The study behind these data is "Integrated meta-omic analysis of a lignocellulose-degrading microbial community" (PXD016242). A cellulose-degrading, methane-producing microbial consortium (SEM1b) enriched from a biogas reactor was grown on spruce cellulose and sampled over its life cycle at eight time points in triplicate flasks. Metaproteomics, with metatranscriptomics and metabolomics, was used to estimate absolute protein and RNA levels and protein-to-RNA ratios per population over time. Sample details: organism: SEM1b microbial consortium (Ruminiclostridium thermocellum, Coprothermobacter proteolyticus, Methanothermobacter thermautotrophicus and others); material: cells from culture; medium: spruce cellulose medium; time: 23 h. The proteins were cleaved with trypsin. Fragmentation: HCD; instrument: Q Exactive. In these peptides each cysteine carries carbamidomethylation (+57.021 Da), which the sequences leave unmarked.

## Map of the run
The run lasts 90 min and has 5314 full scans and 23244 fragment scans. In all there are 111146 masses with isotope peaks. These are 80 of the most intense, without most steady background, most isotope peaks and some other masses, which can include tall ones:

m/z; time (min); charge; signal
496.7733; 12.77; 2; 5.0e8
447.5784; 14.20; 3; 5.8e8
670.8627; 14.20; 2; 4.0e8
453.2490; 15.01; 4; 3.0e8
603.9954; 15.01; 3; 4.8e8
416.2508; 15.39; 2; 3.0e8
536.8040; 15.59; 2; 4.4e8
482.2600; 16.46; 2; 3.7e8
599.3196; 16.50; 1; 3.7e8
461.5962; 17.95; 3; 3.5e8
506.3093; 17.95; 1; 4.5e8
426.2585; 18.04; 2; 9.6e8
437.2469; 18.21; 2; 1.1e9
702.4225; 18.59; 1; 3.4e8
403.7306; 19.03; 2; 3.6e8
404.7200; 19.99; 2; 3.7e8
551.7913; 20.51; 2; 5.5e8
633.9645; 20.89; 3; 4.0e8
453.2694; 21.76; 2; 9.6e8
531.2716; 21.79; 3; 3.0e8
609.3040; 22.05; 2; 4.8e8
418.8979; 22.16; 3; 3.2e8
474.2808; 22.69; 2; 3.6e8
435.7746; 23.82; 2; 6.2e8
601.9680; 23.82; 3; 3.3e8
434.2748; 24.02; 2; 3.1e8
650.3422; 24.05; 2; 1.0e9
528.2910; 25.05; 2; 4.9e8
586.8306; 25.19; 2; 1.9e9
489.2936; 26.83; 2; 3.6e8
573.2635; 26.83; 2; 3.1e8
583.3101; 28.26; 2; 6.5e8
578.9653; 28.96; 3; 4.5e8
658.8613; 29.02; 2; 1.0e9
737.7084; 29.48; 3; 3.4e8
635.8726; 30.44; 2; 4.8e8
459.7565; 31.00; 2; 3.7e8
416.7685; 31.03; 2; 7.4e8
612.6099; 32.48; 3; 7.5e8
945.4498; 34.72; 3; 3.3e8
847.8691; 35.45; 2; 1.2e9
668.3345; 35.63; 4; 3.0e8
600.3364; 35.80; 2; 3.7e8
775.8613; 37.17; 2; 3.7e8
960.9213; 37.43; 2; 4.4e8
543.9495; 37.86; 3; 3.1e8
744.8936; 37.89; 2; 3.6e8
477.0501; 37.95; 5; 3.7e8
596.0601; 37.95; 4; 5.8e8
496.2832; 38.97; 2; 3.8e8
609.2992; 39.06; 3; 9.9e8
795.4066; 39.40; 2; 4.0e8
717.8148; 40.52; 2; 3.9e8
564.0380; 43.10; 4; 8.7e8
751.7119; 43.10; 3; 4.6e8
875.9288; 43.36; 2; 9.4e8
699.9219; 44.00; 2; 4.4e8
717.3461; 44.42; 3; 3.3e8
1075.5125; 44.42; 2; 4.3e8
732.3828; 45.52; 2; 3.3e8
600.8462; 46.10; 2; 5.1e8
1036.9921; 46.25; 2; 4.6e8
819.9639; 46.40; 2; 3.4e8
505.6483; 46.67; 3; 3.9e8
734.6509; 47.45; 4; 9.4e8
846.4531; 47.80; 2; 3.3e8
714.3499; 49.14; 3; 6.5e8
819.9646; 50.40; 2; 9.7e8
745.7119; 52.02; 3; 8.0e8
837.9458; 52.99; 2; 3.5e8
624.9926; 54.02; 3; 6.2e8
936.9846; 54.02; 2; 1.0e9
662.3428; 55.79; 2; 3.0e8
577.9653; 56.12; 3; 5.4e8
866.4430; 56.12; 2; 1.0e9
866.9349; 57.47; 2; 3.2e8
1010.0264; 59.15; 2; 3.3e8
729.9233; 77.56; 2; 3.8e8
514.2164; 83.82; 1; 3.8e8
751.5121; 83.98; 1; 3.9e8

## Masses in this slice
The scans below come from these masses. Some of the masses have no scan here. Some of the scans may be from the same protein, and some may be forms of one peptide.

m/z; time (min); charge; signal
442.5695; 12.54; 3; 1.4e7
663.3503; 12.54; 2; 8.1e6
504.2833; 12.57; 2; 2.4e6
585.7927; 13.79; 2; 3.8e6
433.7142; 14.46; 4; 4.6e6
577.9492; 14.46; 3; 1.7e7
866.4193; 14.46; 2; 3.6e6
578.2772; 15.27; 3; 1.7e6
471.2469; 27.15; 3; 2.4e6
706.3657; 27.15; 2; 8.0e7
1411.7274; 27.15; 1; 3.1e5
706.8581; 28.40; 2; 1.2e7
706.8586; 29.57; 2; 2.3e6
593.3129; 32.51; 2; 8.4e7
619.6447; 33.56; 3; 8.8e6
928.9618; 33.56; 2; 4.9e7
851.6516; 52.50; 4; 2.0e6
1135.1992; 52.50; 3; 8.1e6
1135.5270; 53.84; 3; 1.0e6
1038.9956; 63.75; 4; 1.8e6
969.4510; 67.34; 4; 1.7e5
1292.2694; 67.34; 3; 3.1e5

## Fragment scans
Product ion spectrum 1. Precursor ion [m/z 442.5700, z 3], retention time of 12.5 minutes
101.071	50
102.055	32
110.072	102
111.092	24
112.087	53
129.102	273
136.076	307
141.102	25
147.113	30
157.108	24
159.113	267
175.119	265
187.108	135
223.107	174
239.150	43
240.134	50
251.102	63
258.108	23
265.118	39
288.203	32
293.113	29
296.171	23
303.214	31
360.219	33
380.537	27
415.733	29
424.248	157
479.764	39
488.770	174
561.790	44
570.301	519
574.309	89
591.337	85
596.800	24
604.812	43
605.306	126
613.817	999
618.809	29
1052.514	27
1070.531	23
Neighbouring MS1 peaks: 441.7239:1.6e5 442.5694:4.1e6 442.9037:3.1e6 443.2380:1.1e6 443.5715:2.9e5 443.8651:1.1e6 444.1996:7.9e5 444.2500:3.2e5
Explained peaks:
- 175.119: y1 +R
- 591.337: y4 +PYR
- 296.171: y4++
- 360.219: y5++ +K
- 424.248: y6++ +Q
- 488.770: y7++ +E
- 570.301: y8++ +Y
- 380.537: y8+++
- 613.817: y9++ +S
- 187.108: b2 +VS
- 157.108: y1-H2O
- 574.309: y4-NH3
- 415.733: y6-NH3++
- 479.764: y7-H2O++
- 561.790: y8-NH3++
- 604.812: y9-H2O++
- 605.306: y9-NH3++
- 159.113: a2
- 223.107: internal-SY-CO
- 251.102: internal-SY
- 258.108: internal-EQ
- 265.118: internal-YE-CO
- 293.113: internal-YE
- 101.071: imm Q
- 102.055: imm E
- 112.087: imm R-NH3
- 136.076: imm Y
Sequence: VSYEQKPYRR
P(correct): 99%

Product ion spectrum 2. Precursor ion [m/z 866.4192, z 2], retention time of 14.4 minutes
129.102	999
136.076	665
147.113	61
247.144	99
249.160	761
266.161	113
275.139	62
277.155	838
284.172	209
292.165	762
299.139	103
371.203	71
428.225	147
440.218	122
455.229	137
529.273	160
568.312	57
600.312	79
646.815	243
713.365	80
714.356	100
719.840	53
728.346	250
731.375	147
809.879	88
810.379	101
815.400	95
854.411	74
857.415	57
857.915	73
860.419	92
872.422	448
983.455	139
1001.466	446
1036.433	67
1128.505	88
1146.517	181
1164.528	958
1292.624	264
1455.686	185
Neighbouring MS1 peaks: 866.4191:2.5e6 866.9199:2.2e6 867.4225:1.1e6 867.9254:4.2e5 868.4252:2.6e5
Explained peaks:
- 147.113: y1 +K
- 284.172: y2 +H
- 371.203: y3 +S
- 428.225: y4 +G
- 529.273: y5 +T
- 600.312: y6 +A
- 714.356: y7 +N
- 815.400: y8 +T
- 872.422: y9 +G
- 1001.466: y10 +E
- 1164.528: y11 +Y
- 1292.624: y12 +K
- 646.815: y12++
- 1455.686: y13 +Y
- 728.346: y13++
- 809.879: y14++ +Y
- 277.155: b2 +IY
- 440.218: b3 +Y
- 568.312: b4 +K
- 731.375: b5 +Y
- 860.419: b6 +E
- 129.102: y1-H2O
- 266.161: y2-H2O
- 854.411: y9-H2O
- 983.455: y10-H2O
- 1146.517: y11-H2O
- 719.840: y13-NH3++
- 713.365: b5-H2O
- 249.160: a2
- 857.415: precursor-H2O++
- 857.915: precursor-NH3++
- 292.165: internal-YK
- 455.229: internal-YYK
- 136.076: imm Y
- 810.379: y14++ 13C
Sequence: IYYKYEGTNATGSHK
P(correct): 99%

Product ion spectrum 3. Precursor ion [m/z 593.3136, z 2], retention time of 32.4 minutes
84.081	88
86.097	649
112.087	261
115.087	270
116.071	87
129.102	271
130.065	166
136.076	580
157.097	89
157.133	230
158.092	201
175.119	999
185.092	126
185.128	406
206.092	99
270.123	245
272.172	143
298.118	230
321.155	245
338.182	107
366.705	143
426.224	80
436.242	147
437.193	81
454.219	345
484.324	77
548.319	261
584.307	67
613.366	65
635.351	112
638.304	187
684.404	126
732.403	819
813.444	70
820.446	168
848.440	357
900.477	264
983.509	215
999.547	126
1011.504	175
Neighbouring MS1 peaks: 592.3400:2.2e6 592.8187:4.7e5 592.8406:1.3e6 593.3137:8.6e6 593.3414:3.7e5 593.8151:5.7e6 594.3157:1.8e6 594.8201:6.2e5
Explained peaks:
- 175.119: y1 +R
- 338.182: y2 +Y
- 548.319: y4 +PL
- 635.351: y5 +S
- 732.403: y6 +P
- 366.705: y6++
- 298.118: b2 +(pyro)-QW
- 454.219: b3 +R
- 638.304: b5 +PS
- 848.440: b7 +PL
- 1011.504: b8 +Y
- 158.092: y1-NH3
- 321.155: y2-NH3
- 436.242: y7-NH3++
- 437.193: b3-NH3
- 270.123: a2
- 426.224: a3
- 820.446: a7
- 983.509: a8
- 584.307: precursor-H2O++
- 157.097: internal-PS-CO
- 185.092: internal-PS
- 86.097: imm L/I
- 112.087: imm R-NH3
- 136.076: imm Y
Sequence: (pyro)-QWRPSPLYR
P(correct): 99%

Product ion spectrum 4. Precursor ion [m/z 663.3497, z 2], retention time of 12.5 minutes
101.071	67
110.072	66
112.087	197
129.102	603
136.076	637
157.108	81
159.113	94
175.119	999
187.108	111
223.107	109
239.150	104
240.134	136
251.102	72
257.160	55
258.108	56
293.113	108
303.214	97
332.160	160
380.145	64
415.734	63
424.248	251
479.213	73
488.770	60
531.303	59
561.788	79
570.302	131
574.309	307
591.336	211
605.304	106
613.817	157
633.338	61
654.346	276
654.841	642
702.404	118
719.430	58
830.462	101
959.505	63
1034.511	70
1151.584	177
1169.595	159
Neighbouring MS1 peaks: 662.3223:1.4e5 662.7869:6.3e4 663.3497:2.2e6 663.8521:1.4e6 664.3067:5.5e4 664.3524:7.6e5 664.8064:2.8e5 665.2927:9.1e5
The same neutral mass as scan 1, in a different charge state and at about the same time. Shared peaks include that scan's b2, y1, y4, y6++, y7++, y8++ and y9++.
Explained peaks:
- 175.119: y1 +R
- 591.336: y4 +PYR
- 719.430: y5 +K
- 424.248: y6++ +Q
- 488.770: y7++ +E
- 570.302: y8++ +Y
- 613.817: y9++ +S
- 187.108: b2 +VS
- 479.213: b4 +YE
- 1151.584: b9
- 157.108: y1-H2O
- 574.309: y4-NH3
- 702.404: y5-NH3
- 830.462: y6-NH3
- 415.734: y6-NH3++
- 959.505: y7-NH3
- 561.788: y8-NH3++
- 605.304: y9-NH3++
- 332.160: b3-H2O
- 159.113: a2
- 654.346: precursor-H2O++
- 654.841: precursor-NH3++
- 223.107: internal-SY-CO
- 251.102: internal-SY
- 257.160: internal-QK
- 258.108: internal-EQ
- 293.113: internal-YE
- 380.145: internal-SYE
- 101.071: imm Q
- 112.087: imm R-NH3
- 136.076: imm Y
Sequence: VSYEQKPYRR
P(correct): 90%

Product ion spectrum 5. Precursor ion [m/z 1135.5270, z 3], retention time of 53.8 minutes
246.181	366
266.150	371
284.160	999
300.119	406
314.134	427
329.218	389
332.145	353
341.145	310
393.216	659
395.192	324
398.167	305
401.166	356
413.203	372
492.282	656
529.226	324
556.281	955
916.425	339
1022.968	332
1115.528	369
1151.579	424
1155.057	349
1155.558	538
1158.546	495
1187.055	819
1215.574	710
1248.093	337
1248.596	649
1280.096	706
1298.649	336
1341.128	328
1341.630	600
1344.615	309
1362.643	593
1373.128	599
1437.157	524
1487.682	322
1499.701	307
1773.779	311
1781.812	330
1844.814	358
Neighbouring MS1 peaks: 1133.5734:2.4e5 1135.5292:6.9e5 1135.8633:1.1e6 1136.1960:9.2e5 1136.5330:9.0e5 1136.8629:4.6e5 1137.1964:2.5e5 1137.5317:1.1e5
Explained peaks:
- 246.181: y2 +VK
- 393.216: y3 +M(ox)
- 556.281: y4 +Y
- 916.425: y7 +CTV
- 1158.546: y9 +LE
- 1215.574: y10 +G
- 1362.643: y11 +F
- 1499.701: y12 +H
- 1773.779: y14 +CN
- 1844.814: y15 +A
- 1022.968: y17++ +SL
- 1187.055: y21++
- 1280.096: y22++ +W
- 1344.615: y23++ +Q(deam)
- 1373.128: y24++ +G
- 1437.157: y26++ +GA
- 1487.682: y27++ +T
- 329.218: y3-CH4SO
- 492.282: y4-CH4SO
- 1151.579: y10-CH4SO
- 1298.649: y11-CH4SO
- 1155.057: y21-CH4SO++
- 1248.093: y22-CH4SO++
- 1341.128: y24-CH4SO++
- 284.160: b3-H2O
- 413.203: b4-H2O
- 314.134: internal-TET-H2O
- 332.145: internal-TET
- 1155.558: y21-CH4SO++ 13C
- 1248.596: y22-CH4SO++ 13C
- 1341.630: y24-CH4SO++ 13C
Sequence: LSTETGAGQ(deam)WGSALSLACNHFGLECTVYM(ox)VK
P(correct): 99%

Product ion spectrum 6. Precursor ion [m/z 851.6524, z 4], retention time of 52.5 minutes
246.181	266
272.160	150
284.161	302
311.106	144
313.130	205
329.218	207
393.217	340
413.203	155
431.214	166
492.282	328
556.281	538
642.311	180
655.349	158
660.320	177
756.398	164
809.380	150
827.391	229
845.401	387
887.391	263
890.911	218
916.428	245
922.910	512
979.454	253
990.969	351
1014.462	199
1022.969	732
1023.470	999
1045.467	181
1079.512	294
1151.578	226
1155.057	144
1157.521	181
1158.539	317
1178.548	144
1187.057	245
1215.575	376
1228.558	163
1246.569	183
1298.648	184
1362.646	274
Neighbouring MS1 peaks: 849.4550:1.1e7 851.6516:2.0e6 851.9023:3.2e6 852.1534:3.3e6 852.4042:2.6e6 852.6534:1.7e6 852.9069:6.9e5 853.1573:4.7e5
Compared with scan 5, the neutral mass is about 0.98 Da lighter. The peaks in common include scan 5's y2, y3, y4, y7, y10, y11, y17++ and y21++.
Explained peaks:
- 246.181: y2 +VK
- 393.217: y3 +M(ox)
- 556.281: y4 +Y
- 655.349: y5 +V
- 756.398: y6 +T
- 916.428: y7 +C
- 1045.467: y8 +E
- 1215.575: y10 +GL
- 1362.646: y11 +F
- 887.391: y14++ +CNH
- 922.910: y15++ +A
- 979.454: y16++ +L
- 1022.969: y17++ +S
- 1079.512: y18++ +L
- 1187.057: y21++ +GSA
- 431.214: b4
- 660.320: b7 +TGA
- 845.401: b9 +GQ
- 1246.569: b13
- 329.218: y3-CH4SO
- 492.282: y4-CH4SO
- 1151.578: y10-CH4SO
- 1298.648: y11-CH4SO
- 890.911: y15-CH4SO++
- 990.969: y17-CH4SO++
- 1155.057: y21-CH4SO++
- 1178.548: y21-NH3++
- 284.161: b3-H2O
- 413.203: b4-H2O
- 642.311: b7-H2O
- 827.391: b9-H2O
- 1014.462: b10-NH3
- 1157.521: b12-H2O
- 1228.558: b13-H2O
- 272.160: internal-SAL
- 311.106: internal-YM(ox)
- 1023.470: y17++ 13C
Sequence: LSTETGAGQWGSALSLACNHFGLECTVYM(ox)VK
P(correct): 99%

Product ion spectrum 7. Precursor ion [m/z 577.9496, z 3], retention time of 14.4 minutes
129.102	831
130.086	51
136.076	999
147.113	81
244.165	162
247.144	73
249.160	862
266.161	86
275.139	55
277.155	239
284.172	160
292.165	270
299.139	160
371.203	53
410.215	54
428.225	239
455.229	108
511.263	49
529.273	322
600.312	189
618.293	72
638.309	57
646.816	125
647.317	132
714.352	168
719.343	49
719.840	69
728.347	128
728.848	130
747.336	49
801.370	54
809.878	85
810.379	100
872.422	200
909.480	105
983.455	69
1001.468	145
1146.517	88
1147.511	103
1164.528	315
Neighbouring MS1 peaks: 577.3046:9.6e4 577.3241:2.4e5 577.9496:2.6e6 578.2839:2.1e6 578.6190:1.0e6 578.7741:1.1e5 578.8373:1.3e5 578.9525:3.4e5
The same neutral mass as scan 2, in a different charge state and at about the same time. Shared peaks include scan 2's y6, y7, y9, y10, y11, y12++, y13++ and y14++.
Explained peaks:
- 147.113: y1 +K
- 284.172: y2 +H
- 371.203: y3 +S
- 428.225: y4 +G
- 529.273: y5 +T
- 600.312: y6 +A
- 714.352: y7 +N
- 872.422: y9 +GT
- 1001.468: y10 +E
- 1164.528: y11 +Y
- 646.816: y12++ +K
- 728.347: y13++ +Y
- 809.878: y14++ +Y
- 277.155: b2 +IY
- 129.102: y1-H2O
- 130.086: y1-NH3
- 266.161: y2-H2O
- 410.215: y4-H2O
- 511.263: y5-H2O
- 983.455: y10-H2O
- 1146.517: y11-H2O
- 1147.511: y11-NH3
- 719.343: y13-H2O++
- 719.840: y13-NH3++
- 801.370: y14-NH3++
- 249.160: a2
- 292.165: internal-YK
- 455.229: internal-YYK
- 618.293: internal-YYKY
- 136.076: imm Y
- 647.317: y12++ 13C
- 728.848: y13++ 13C
- 810.379: y14++ 13C
Sequence: IYYKYEGTNATGSHK
P(correct): 99%

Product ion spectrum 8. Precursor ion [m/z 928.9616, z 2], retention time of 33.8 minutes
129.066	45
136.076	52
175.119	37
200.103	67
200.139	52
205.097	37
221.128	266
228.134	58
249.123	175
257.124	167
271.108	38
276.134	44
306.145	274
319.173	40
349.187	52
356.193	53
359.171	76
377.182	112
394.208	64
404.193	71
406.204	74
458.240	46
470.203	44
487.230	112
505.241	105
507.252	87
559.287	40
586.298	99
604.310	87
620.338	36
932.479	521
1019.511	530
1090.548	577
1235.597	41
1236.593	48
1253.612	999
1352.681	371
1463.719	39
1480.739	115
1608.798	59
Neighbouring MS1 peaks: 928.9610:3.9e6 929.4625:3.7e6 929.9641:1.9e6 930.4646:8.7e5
Explained peaks:
- 175.119: y1 +R
- 319.173: y3 +SG
- 406.204: y4 +S
- 507.252: y5 +T
- 620.338: y6 +L
- 932.479: y9 +PTN
- 1019.511: y10 +S
- 1090.548: y11 +A
- 1253.612: y12 +Y
- 1352.681: y13 +V
- 1480.739: y14 +Q
- 1608.798: y16 +GA
- 249.123: b2 +TF
- 306.145: b3 +G
- 377.182: b4 +A
- 505.241: b5 +Q
- 604.310: b6 +V
- 1235.597: y12-H2O
- 1236.593: y12-NH3
- 1463.719: y14-NH3
- 359.171: b4-H2O
- 487.230: b5-H2O
- 586.298: b6-H2O
- 221.128: a2
- 349.187: a4
- 129.066: internal-GA
- 200.103: internal-AQ
- 200.139: internal-QV-CO
- 205.097: internal-FG
- 228.134: internal-QV
- 257.124: internal-GAQ
- 276.134: internal-FGA
- 356.193: internal-GAQV
- 404.193: internal-FGAQ
- 136.076: imm Y
Sequence: TFGAQVYASPTNLTSSGR
P(correct): 99%

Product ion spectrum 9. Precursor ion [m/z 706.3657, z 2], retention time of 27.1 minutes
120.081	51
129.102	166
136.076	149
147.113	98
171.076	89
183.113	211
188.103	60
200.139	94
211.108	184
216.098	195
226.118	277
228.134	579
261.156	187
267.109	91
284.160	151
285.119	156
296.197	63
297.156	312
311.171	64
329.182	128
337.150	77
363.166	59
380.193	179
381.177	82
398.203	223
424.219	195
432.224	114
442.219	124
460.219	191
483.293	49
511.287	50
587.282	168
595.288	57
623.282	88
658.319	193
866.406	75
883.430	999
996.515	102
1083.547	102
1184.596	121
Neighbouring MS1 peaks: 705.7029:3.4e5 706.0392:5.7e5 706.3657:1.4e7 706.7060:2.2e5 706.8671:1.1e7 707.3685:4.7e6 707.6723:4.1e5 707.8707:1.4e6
Explained peaks:
- 147.113: y1 +K
- 261.156: y2 +N
- 424.219: y3 +Y
- 587.282: y4 +Y
- 658.319: y5 +A
- 883.430: y7 +PQ
- 442.219: y7++
- 996.515: y8 +L
- 1083.547: y9 +S
- 1184.596: y10 +T
- 228.134: b2 +LN
- 329.182: b3 +T
- 129.102: y1-H2O
- 866.406: y7-NH3
- 211.108: b2-NH3
- 311.171: b3-H2O
- 398.203: b4-H2O
- 511.287: b5-H2O
- 200.139: a2
- 188.103: internal-NT-CO
- 216.098: internal-NT
- 226.118: internal-PQ
- 297.156: internal-PQA
- 363.166: internal-QAY
- 460.219: internal-PQAY
- 623.282: internal-PQAYY
- 136.076: imm Y
Sequence: LNTSLPQAYYNK
P(correct): 99%

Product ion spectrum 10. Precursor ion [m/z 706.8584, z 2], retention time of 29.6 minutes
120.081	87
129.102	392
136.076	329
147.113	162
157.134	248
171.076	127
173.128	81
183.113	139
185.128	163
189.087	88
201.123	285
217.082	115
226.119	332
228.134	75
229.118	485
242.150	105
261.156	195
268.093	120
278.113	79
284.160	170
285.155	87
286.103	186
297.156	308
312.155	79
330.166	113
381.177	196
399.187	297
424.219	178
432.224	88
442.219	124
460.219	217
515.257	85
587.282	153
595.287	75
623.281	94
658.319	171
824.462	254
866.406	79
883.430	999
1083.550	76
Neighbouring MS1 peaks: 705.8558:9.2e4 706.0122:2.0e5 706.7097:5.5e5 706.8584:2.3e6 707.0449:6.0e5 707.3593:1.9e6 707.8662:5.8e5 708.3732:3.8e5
Compared with scan 9, this peptide measures about 0.99 Da heavier. The peaks in common include that scan's y1, y2, y3, y4, y5, y7, y7++ and y9. Moved by the same mass: that scan's b2 to 229.118, b3 to 330.166.
Explained peaks:
- 147.113: y1 +K
- 261.156: y2 +N
- 424.219: y3 +Y
- 587.282: y4 +Y
- 658.319: y5 +A
- 883.430: y7 +PQ
- 442.219: y7++
- 1083.550: y9 +SL
- 229.118: b2 +LN(deam)
- 330.166: b3 +T
- 129.102: y1-H2O
- 866.406: y7-NH3
- 312.155: b3-H2O
- 399.187: b4-H2O
- 201.123: a2
- 171.076: internal-TS-H2O
- 189.087: internal-TS
- 217.082: internal-N(deam)T
- 226.119: internal-PQ
- 278.113: internal-YN
- 297.156: internal-PQA
- 460.219: internal-PQAY
- 623.281: internal-PQAYY
- 136.076: imm Y
Sequence: LN(deam)TSLPQAYYNK
P(correct): 98%

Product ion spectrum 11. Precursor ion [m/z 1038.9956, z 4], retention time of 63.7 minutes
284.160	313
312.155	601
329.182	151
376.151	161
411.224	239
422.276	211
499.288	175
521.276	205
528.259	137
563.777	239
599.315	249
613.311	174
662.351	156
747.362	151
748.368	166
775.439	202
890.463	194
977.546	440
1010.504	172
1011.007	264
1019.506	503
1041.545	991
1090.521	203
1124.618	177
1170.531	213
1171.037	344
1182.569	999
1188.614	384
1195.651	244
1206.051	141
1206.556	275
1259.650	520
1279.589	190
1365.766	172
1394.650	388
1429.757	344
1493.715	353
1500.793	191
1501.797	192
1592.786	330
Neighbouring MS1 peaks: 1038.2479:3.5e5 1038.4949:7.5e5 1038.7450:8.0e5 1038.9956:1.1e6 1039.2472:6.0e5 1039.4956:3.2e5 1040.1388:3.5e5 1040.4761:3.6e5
Explained peaks:
- 422.276: y3 +KFK
- 1041.545: y8
- 521.276: y8++
- 1188.614: y9 +F
- 1259.650: y10 +A
- 1429.757: y12 +GI
- 1500.793: y13 +A
- 1010.504: y19++
- 1090.521: y20++ +C
- 1170.531: y21++ +C
- 1206.051: y22++ +A
- 1279.589: y23++ +F
- 499.288: b4
- 662.351: b5 +Y
- 775.439: b6 +L
- 890.463: b7 +D
- 1019.506: b8 +E
- 1182.569: b9 +Y
- 1394.650: b11 +PD
- 1493.715: b12 +V
- 747.362: b12++
- 1592.786: b13 +V
- 977.546: y8-CH4SO
- 1124.618: y9-CH4SO
- 1195.651: y10-CH4SO
- 1365.766: y12-CH4SO
- 312.155: internal-PDV
- 376.151: internal-YPD
- 411.224: internal-PDVV
- 748.368: internal-PFLM(ox)DK
- 1011.007: y19++ 13C
- 1171.037: y21++ 13C
- 1206.556: y22++ 13C
- 1501.797: y13 13C
Sequence: KQLEYLDEYPDVVFACCGGGSNFAGIAFPFLM(ox)DKFK isolated at M+3
P(correct): 98%

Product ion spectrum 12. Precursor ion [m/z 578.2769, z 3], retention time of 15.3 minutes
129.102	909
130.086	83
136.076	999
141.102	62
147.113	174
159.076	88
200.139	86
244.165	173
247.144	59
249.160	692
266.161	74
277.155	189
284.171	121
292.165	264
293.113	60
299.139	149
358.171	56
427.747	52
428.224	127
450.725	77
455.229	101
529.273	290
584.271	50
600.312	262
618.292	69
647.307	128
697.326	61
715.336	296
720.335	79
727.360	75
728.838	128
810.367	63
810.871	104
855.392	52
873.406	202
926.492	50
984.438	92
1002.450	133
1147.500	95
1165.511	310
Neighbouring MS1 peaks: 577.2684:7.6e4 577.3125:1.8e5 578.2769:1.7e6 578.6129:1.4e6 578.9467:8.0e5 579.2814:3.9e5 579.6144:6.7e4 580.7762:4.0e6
Relative to scan 7, the neutral mass is about 0.98 Da heavier. The peaks in common include that scan's b2, y1, y2, y4, y5 and y6. Moved by the same mass, divided by the ion's charge: scan 7's y7 to 715.336, y9 to 873.406, y10 to 1002.450, y11 to 1165.511, y12++ to 647.307.
Explained peaks:
- 147.113: y1 +K
- 284.171: y2 +H
- 428.224: y4 +GS
- 529.273: y5 +T
- 600.312: y6 +A
- 715.336: y7 +N(deam)
- 358.171: y7++
- 873.406: y9 +GT
- 1002.450: y10 +E
- 1165.511: y11 +Y
- 647.307: y12++ +K
- 728.838: y13++ +Y
- 810.367: y14++ +Y
- 277.155: b2 +IY
- 129.102: y1-H2O
- 130.086: y1-NH3
- 266.161: y2-H2O
- 697.326: y7-H2O
- 855.392: y9-H2O
- 984.438: y10-H2O
- 1147.500: y11-H2O
- 249.160: a2
- 159.076: internal-GT
- 292.165: internal-YK
- 293.113: internal-YE
- 455.229: internal-YYK
- 584.271: internal-YKYE
- 618.292: internal-YYKY
- 136.076: imm Y
- 810.871: y14++ 13C
Sequence: IYYKYEGTN(deam)ATGSHK
P(correct): 99%

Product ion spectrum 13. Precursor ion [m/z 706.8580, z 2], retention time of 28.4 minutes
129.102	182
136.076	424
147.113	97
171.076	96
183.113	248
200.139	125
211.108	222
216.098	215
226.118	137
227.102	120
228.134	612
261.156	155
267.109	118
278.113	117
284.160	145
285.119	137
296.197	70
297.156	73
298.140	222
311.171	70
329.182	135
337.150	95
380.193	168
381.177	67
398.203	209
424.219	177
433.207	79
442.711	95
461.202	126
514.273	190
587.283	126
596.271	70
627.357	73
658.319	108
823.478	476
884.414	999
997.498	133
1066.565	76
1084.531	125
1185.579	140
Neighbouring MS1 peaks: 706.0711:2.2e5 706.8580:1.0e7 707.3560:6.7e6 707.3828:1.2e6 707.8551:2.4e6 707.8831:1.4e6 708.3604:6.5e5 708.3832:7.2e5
The same precursor as scan 10. A modification may sit on another residue here, which would move the fragments between the two sites. Shared peaks include that scan's y1, y2, y3, y4 and y5.
Explained peaks:
- 147.113: y1 +K
- 261.156: y2 +N
- 424.219: y3 +Y
- 587.283: y4 +Y
- 658.319: y5 +A
- 884.414: y7 +PQ(deam)
- 442.711: y7++
- 997.498: y8 +L
- 1084.531: y9 +S
- 1185.579: y10 +T
- 228.134: b2 +LN
- 329.182: b3 +T
- 129.102: y1-H2O
- 211.108: b2-NH3
- 311.171: b3-H2O
- 398.203: b4-H2O
- 200.139: a2
- 216.098: internal-NT
- 227.102: internal-PQ(deam)
- 278.113: internal-YN
- 298.140: internal-PQ(deam)A
- 461.202: internal-PQ(deam)AY
- 136.076: imm Y
Sequence: LNTSLPQ(deam)AYYNK
P(correct): 95%

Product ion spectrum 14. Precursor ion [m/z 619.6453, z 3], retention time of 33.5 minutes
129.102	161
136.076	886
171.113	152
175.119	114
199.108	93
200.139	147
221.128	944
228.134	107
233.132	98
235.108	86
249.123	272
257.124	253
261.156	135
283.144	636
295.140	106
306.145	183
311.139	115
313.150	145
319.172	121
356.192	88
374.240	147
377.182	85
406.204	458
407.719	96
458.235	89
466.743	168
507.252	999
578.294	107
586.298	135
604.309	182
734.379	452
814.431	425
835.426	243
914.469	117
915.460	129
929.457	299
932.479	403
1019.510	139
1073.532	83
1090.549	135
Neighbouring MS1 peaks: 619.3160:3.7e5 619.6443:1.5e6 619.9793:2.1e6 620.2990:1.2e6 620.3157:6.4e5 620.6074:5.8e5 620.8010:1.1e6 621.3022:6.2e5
Same neutral mass as scan 8, at another charge and at about the same time. Recurring here: that scan's b6, y1, y3, y4, y5, y9, y10 and y11.
Explained peaks:
- 175.119: y1 +R
- 319.172: y3 +SG
- 406.204: y4 +S
- 507.252: y5 +T
- 734.379: y7 +NL
- 835.426: y8 +T
- 932.479: y9 +P
- 466.743: y9++
- 1019.510: y10 +S
- 1090.549: y11 +A
- 249.123: b2 +TF
- 306.145: b3 +G
- 377.182: b4 +A
- 604.309: b6 +QV
- 914.469: y9-H2O
- 915.460: y9-NH3
- 586.298: b6-H2O
- 221.128: a2
- 171.113: internal-PT-CO
- 199.108: internal-PT
- 200.139: internal-QV-CO
- 228.134: internal-QV
- 235.108: internal-YA
- 257.124: internal-GAQ
- 295.140: internal-PTN-H2O
- 313.150: internal-PTN
- 356.192: internal-GAQV
- 136.076: imm Y
Sequence: TFGAQVYASPTNLTSSGR
P(correct): 99%

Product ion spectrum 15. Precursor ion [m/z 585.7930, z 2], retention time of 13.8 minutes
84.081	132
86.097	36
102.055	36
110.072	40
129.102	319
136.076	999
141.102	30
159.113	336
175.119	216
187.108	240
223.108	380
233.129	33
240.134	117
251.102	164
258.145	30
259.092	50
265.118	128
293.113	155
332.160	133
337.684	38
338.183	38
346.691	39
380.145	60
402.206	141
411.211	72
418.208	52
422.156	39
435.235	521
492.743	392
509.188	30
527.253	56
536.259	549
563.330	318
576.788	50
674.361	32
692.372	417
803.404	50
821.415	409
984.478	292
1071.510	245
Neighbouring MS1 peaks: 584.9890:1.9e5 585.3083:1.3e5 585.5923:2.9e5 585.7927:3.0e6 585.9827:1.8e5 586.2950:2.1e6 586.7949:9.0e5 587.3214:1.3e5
Against scan 4, this peptide measures about 155.11 Da lighter. Recurring here: that scan's b2 and y1. Moved by the same mass, divided by the ion's charge: scan 4's y6++ to 346.691 (y5++ here), y7++ to 411.211 (y6++ here), y8++ to 492.743 (y7++ here), y9++ to 536.259 (y8++ here).
Explained peaks:
- 175.119: y1 +R
- 338.183: y2 +Y
- 435.235: y3 +P
- 563.330: y4 +K
- 692.372: y5 +Q(deam)
- 346.691: y5++
- 821.415: y6 +E
- 411.211: y6++
- 984.478: y7 +Y
- 492.743: y7++
- 1071.510: y8 +S
- 536.259: y8++
- 187.108: b2 +VS
- 418.208: y3-NH3
- 803.404: y6-H2O
- 402.206: y6-H2O++
- 527.253: y8-H2O++
- 332.160: b3-H2O
- 159.113: a2
- 576.788: precursor-H2O++
- 223.108: internal-SY-CO
- 251.102: internal-SY
- 258.145: internal-Q(deam)K
- 259.092: internal-EQ(deam)
- 265.118: internal-YE-CO
- 293.113: internal-YE
- 380.145: internal-SYE
- 422.156: internal-YEQ(deam)
- 509.188: internal-SYEQ(deam)
- 84.081: imm K-NH3
- 102.055: imm E
- 136.076: imm Y
Sequence: VSYEQ(deam)KPYR
P(correct): 99%

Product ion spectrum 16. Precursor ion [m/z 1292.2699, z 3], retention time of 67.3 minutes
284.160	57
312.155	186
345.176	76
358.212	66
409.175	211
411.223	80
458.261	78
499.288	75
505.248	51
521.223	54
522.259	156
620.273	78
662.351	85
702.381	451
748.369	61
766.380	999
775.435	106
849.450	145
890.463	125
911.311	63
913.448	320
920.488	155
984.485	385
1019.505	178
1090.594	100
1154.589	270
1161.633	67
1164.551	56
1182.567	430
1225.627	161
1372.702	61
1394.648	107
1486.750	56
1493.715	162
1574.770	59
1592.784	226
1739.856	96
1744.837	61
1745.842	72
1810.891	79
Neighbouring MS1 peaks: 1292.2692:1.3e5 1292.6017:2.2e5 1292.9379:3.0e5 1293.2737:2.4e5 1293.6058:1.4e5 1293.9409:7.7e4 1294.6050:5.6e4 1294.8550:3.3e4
Explained peaks:
- 409.175: y3 +M(ox)DK
- 522.259: y4 +L
- 766.380: y6 +PF
- 913.448: y7 +F
- 984.485: y8 +A
- 1154.589: y10 +GI
- 1225.627: y11 +A
- 1372.702: y12 +F
- 1486.750: y13 +N
- 1744.837: y17
- 499.288: b4
- 662.351: b5 +Y
- 775.435: b6 +L
- 890.463: b7 +D
- 1019.505: b8 +E
- 1182.567: b9 +Y
- 1394.648: b11 +PD
- 1493.715: b12 +V
- 1592.784: b13 +V
- 1739.856: b14 +F
- 1810.891: b15 +A
- 345.176: y3-CH4SO
- 458.261: y4-CH4SO
- 702.381: y6-CH4SO
- 748.369: y6-H2O
- 849.450: y7-CH4SO
- 920.488: y8-CH4SO
- 1090.594: y10-CH4SO
- 1161.633: y11-CH4SO
- 1164.551: b9-H2O
- 1574.770: b13-H2O
- 312.155: internal-PDV
- 358.212: internal-PFL
- 411.223: internal-PDVV
- 505.248: internal-PFLM(ox)
- 521.223: internal-EYLD
- 620.273: internal-PFLM(ox)D
- 1745.842: y17 13C
Sequence: KQLEYLDEYPDVVFACCGGGSNFAGIAFPFLM(ox)DK
P(correct): 99%

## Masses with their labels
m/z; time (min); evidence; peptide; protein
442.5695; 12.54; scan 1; VSYEQKPYRR; trpB
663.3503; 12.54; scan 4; VSYEQKPYRR; trpB
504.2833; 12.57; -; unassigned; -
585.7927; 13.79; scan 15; VSYEQ(deam)KPYR; trpB
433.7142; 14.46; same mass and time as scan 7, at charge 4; IYYKYEGTNATGSHK; trpB
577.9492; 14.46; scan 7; IYYKYEGTNATGSHK; trpB
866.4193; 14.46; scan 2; IYYKYEGTNATGSHK; trpB
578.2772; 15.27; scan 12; IYYKYEGTN(deam)ATGSHK; trpB
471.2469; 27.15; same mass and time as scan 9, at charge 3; LNTSLPQAYYNK; trpB
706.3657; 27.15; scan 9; LNTSLPQAYYNK; trpB
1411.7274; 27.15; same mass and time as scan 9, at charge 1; LNTSLPQAYYNK; trpB
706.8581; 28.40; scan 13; LNTSLPQ(deam)AYYNK; trpB
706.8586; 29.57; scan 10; LN(deam)TSLPQAYYNK; trpB
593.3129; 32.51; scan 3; (pyro)-QWRPSPLYR; trpB
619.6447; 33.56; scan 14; TFGAQVYASPTNLTSSGR; trpB
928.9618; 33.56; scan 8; TFGAQVYASPTNLTSSGR; trpB
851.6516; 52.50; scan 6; LSTETGAGQWGSALSLACNHFGLECTVYM(ox)VK; trpB
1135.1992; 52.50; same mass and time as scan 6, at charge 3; LSTETGAGQWGSALSLACNHFGLECTVYM(ox)VK; trpB
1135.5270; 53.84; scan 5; LSTETGAGQ(deam)WGSALSLACNHFGLECTVYM(ox)VK; trpB
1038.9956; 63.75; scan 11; KQLEYLDEYPDVVFACCGGGSNFAGIAFPFLM(ox)DKFK isolated at M+3; trpB
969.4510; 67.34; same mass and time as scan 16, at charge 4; KQLEYLDEYPDVVFACCGGGSNFAGIAFPFLM(ox)DK; trpB
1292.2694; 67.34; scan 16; KQLEYLDEYPDVVFACCGGGSNFAGIAFPFLM(ox)DK; trpB

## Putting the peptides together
- Scans 1, 2, 3, 4, 5, 6, 7, 8, 9, 10, 11, 12, 13, 14, 15 and 16: 9 peptides of Tryptophan synthase beta chain (trpB, A3DER4, Acetivibrio thermocellus). These scans cover residues 79-87, 101-127, 134-174, 179-196 and 250-285 of its 454 residues.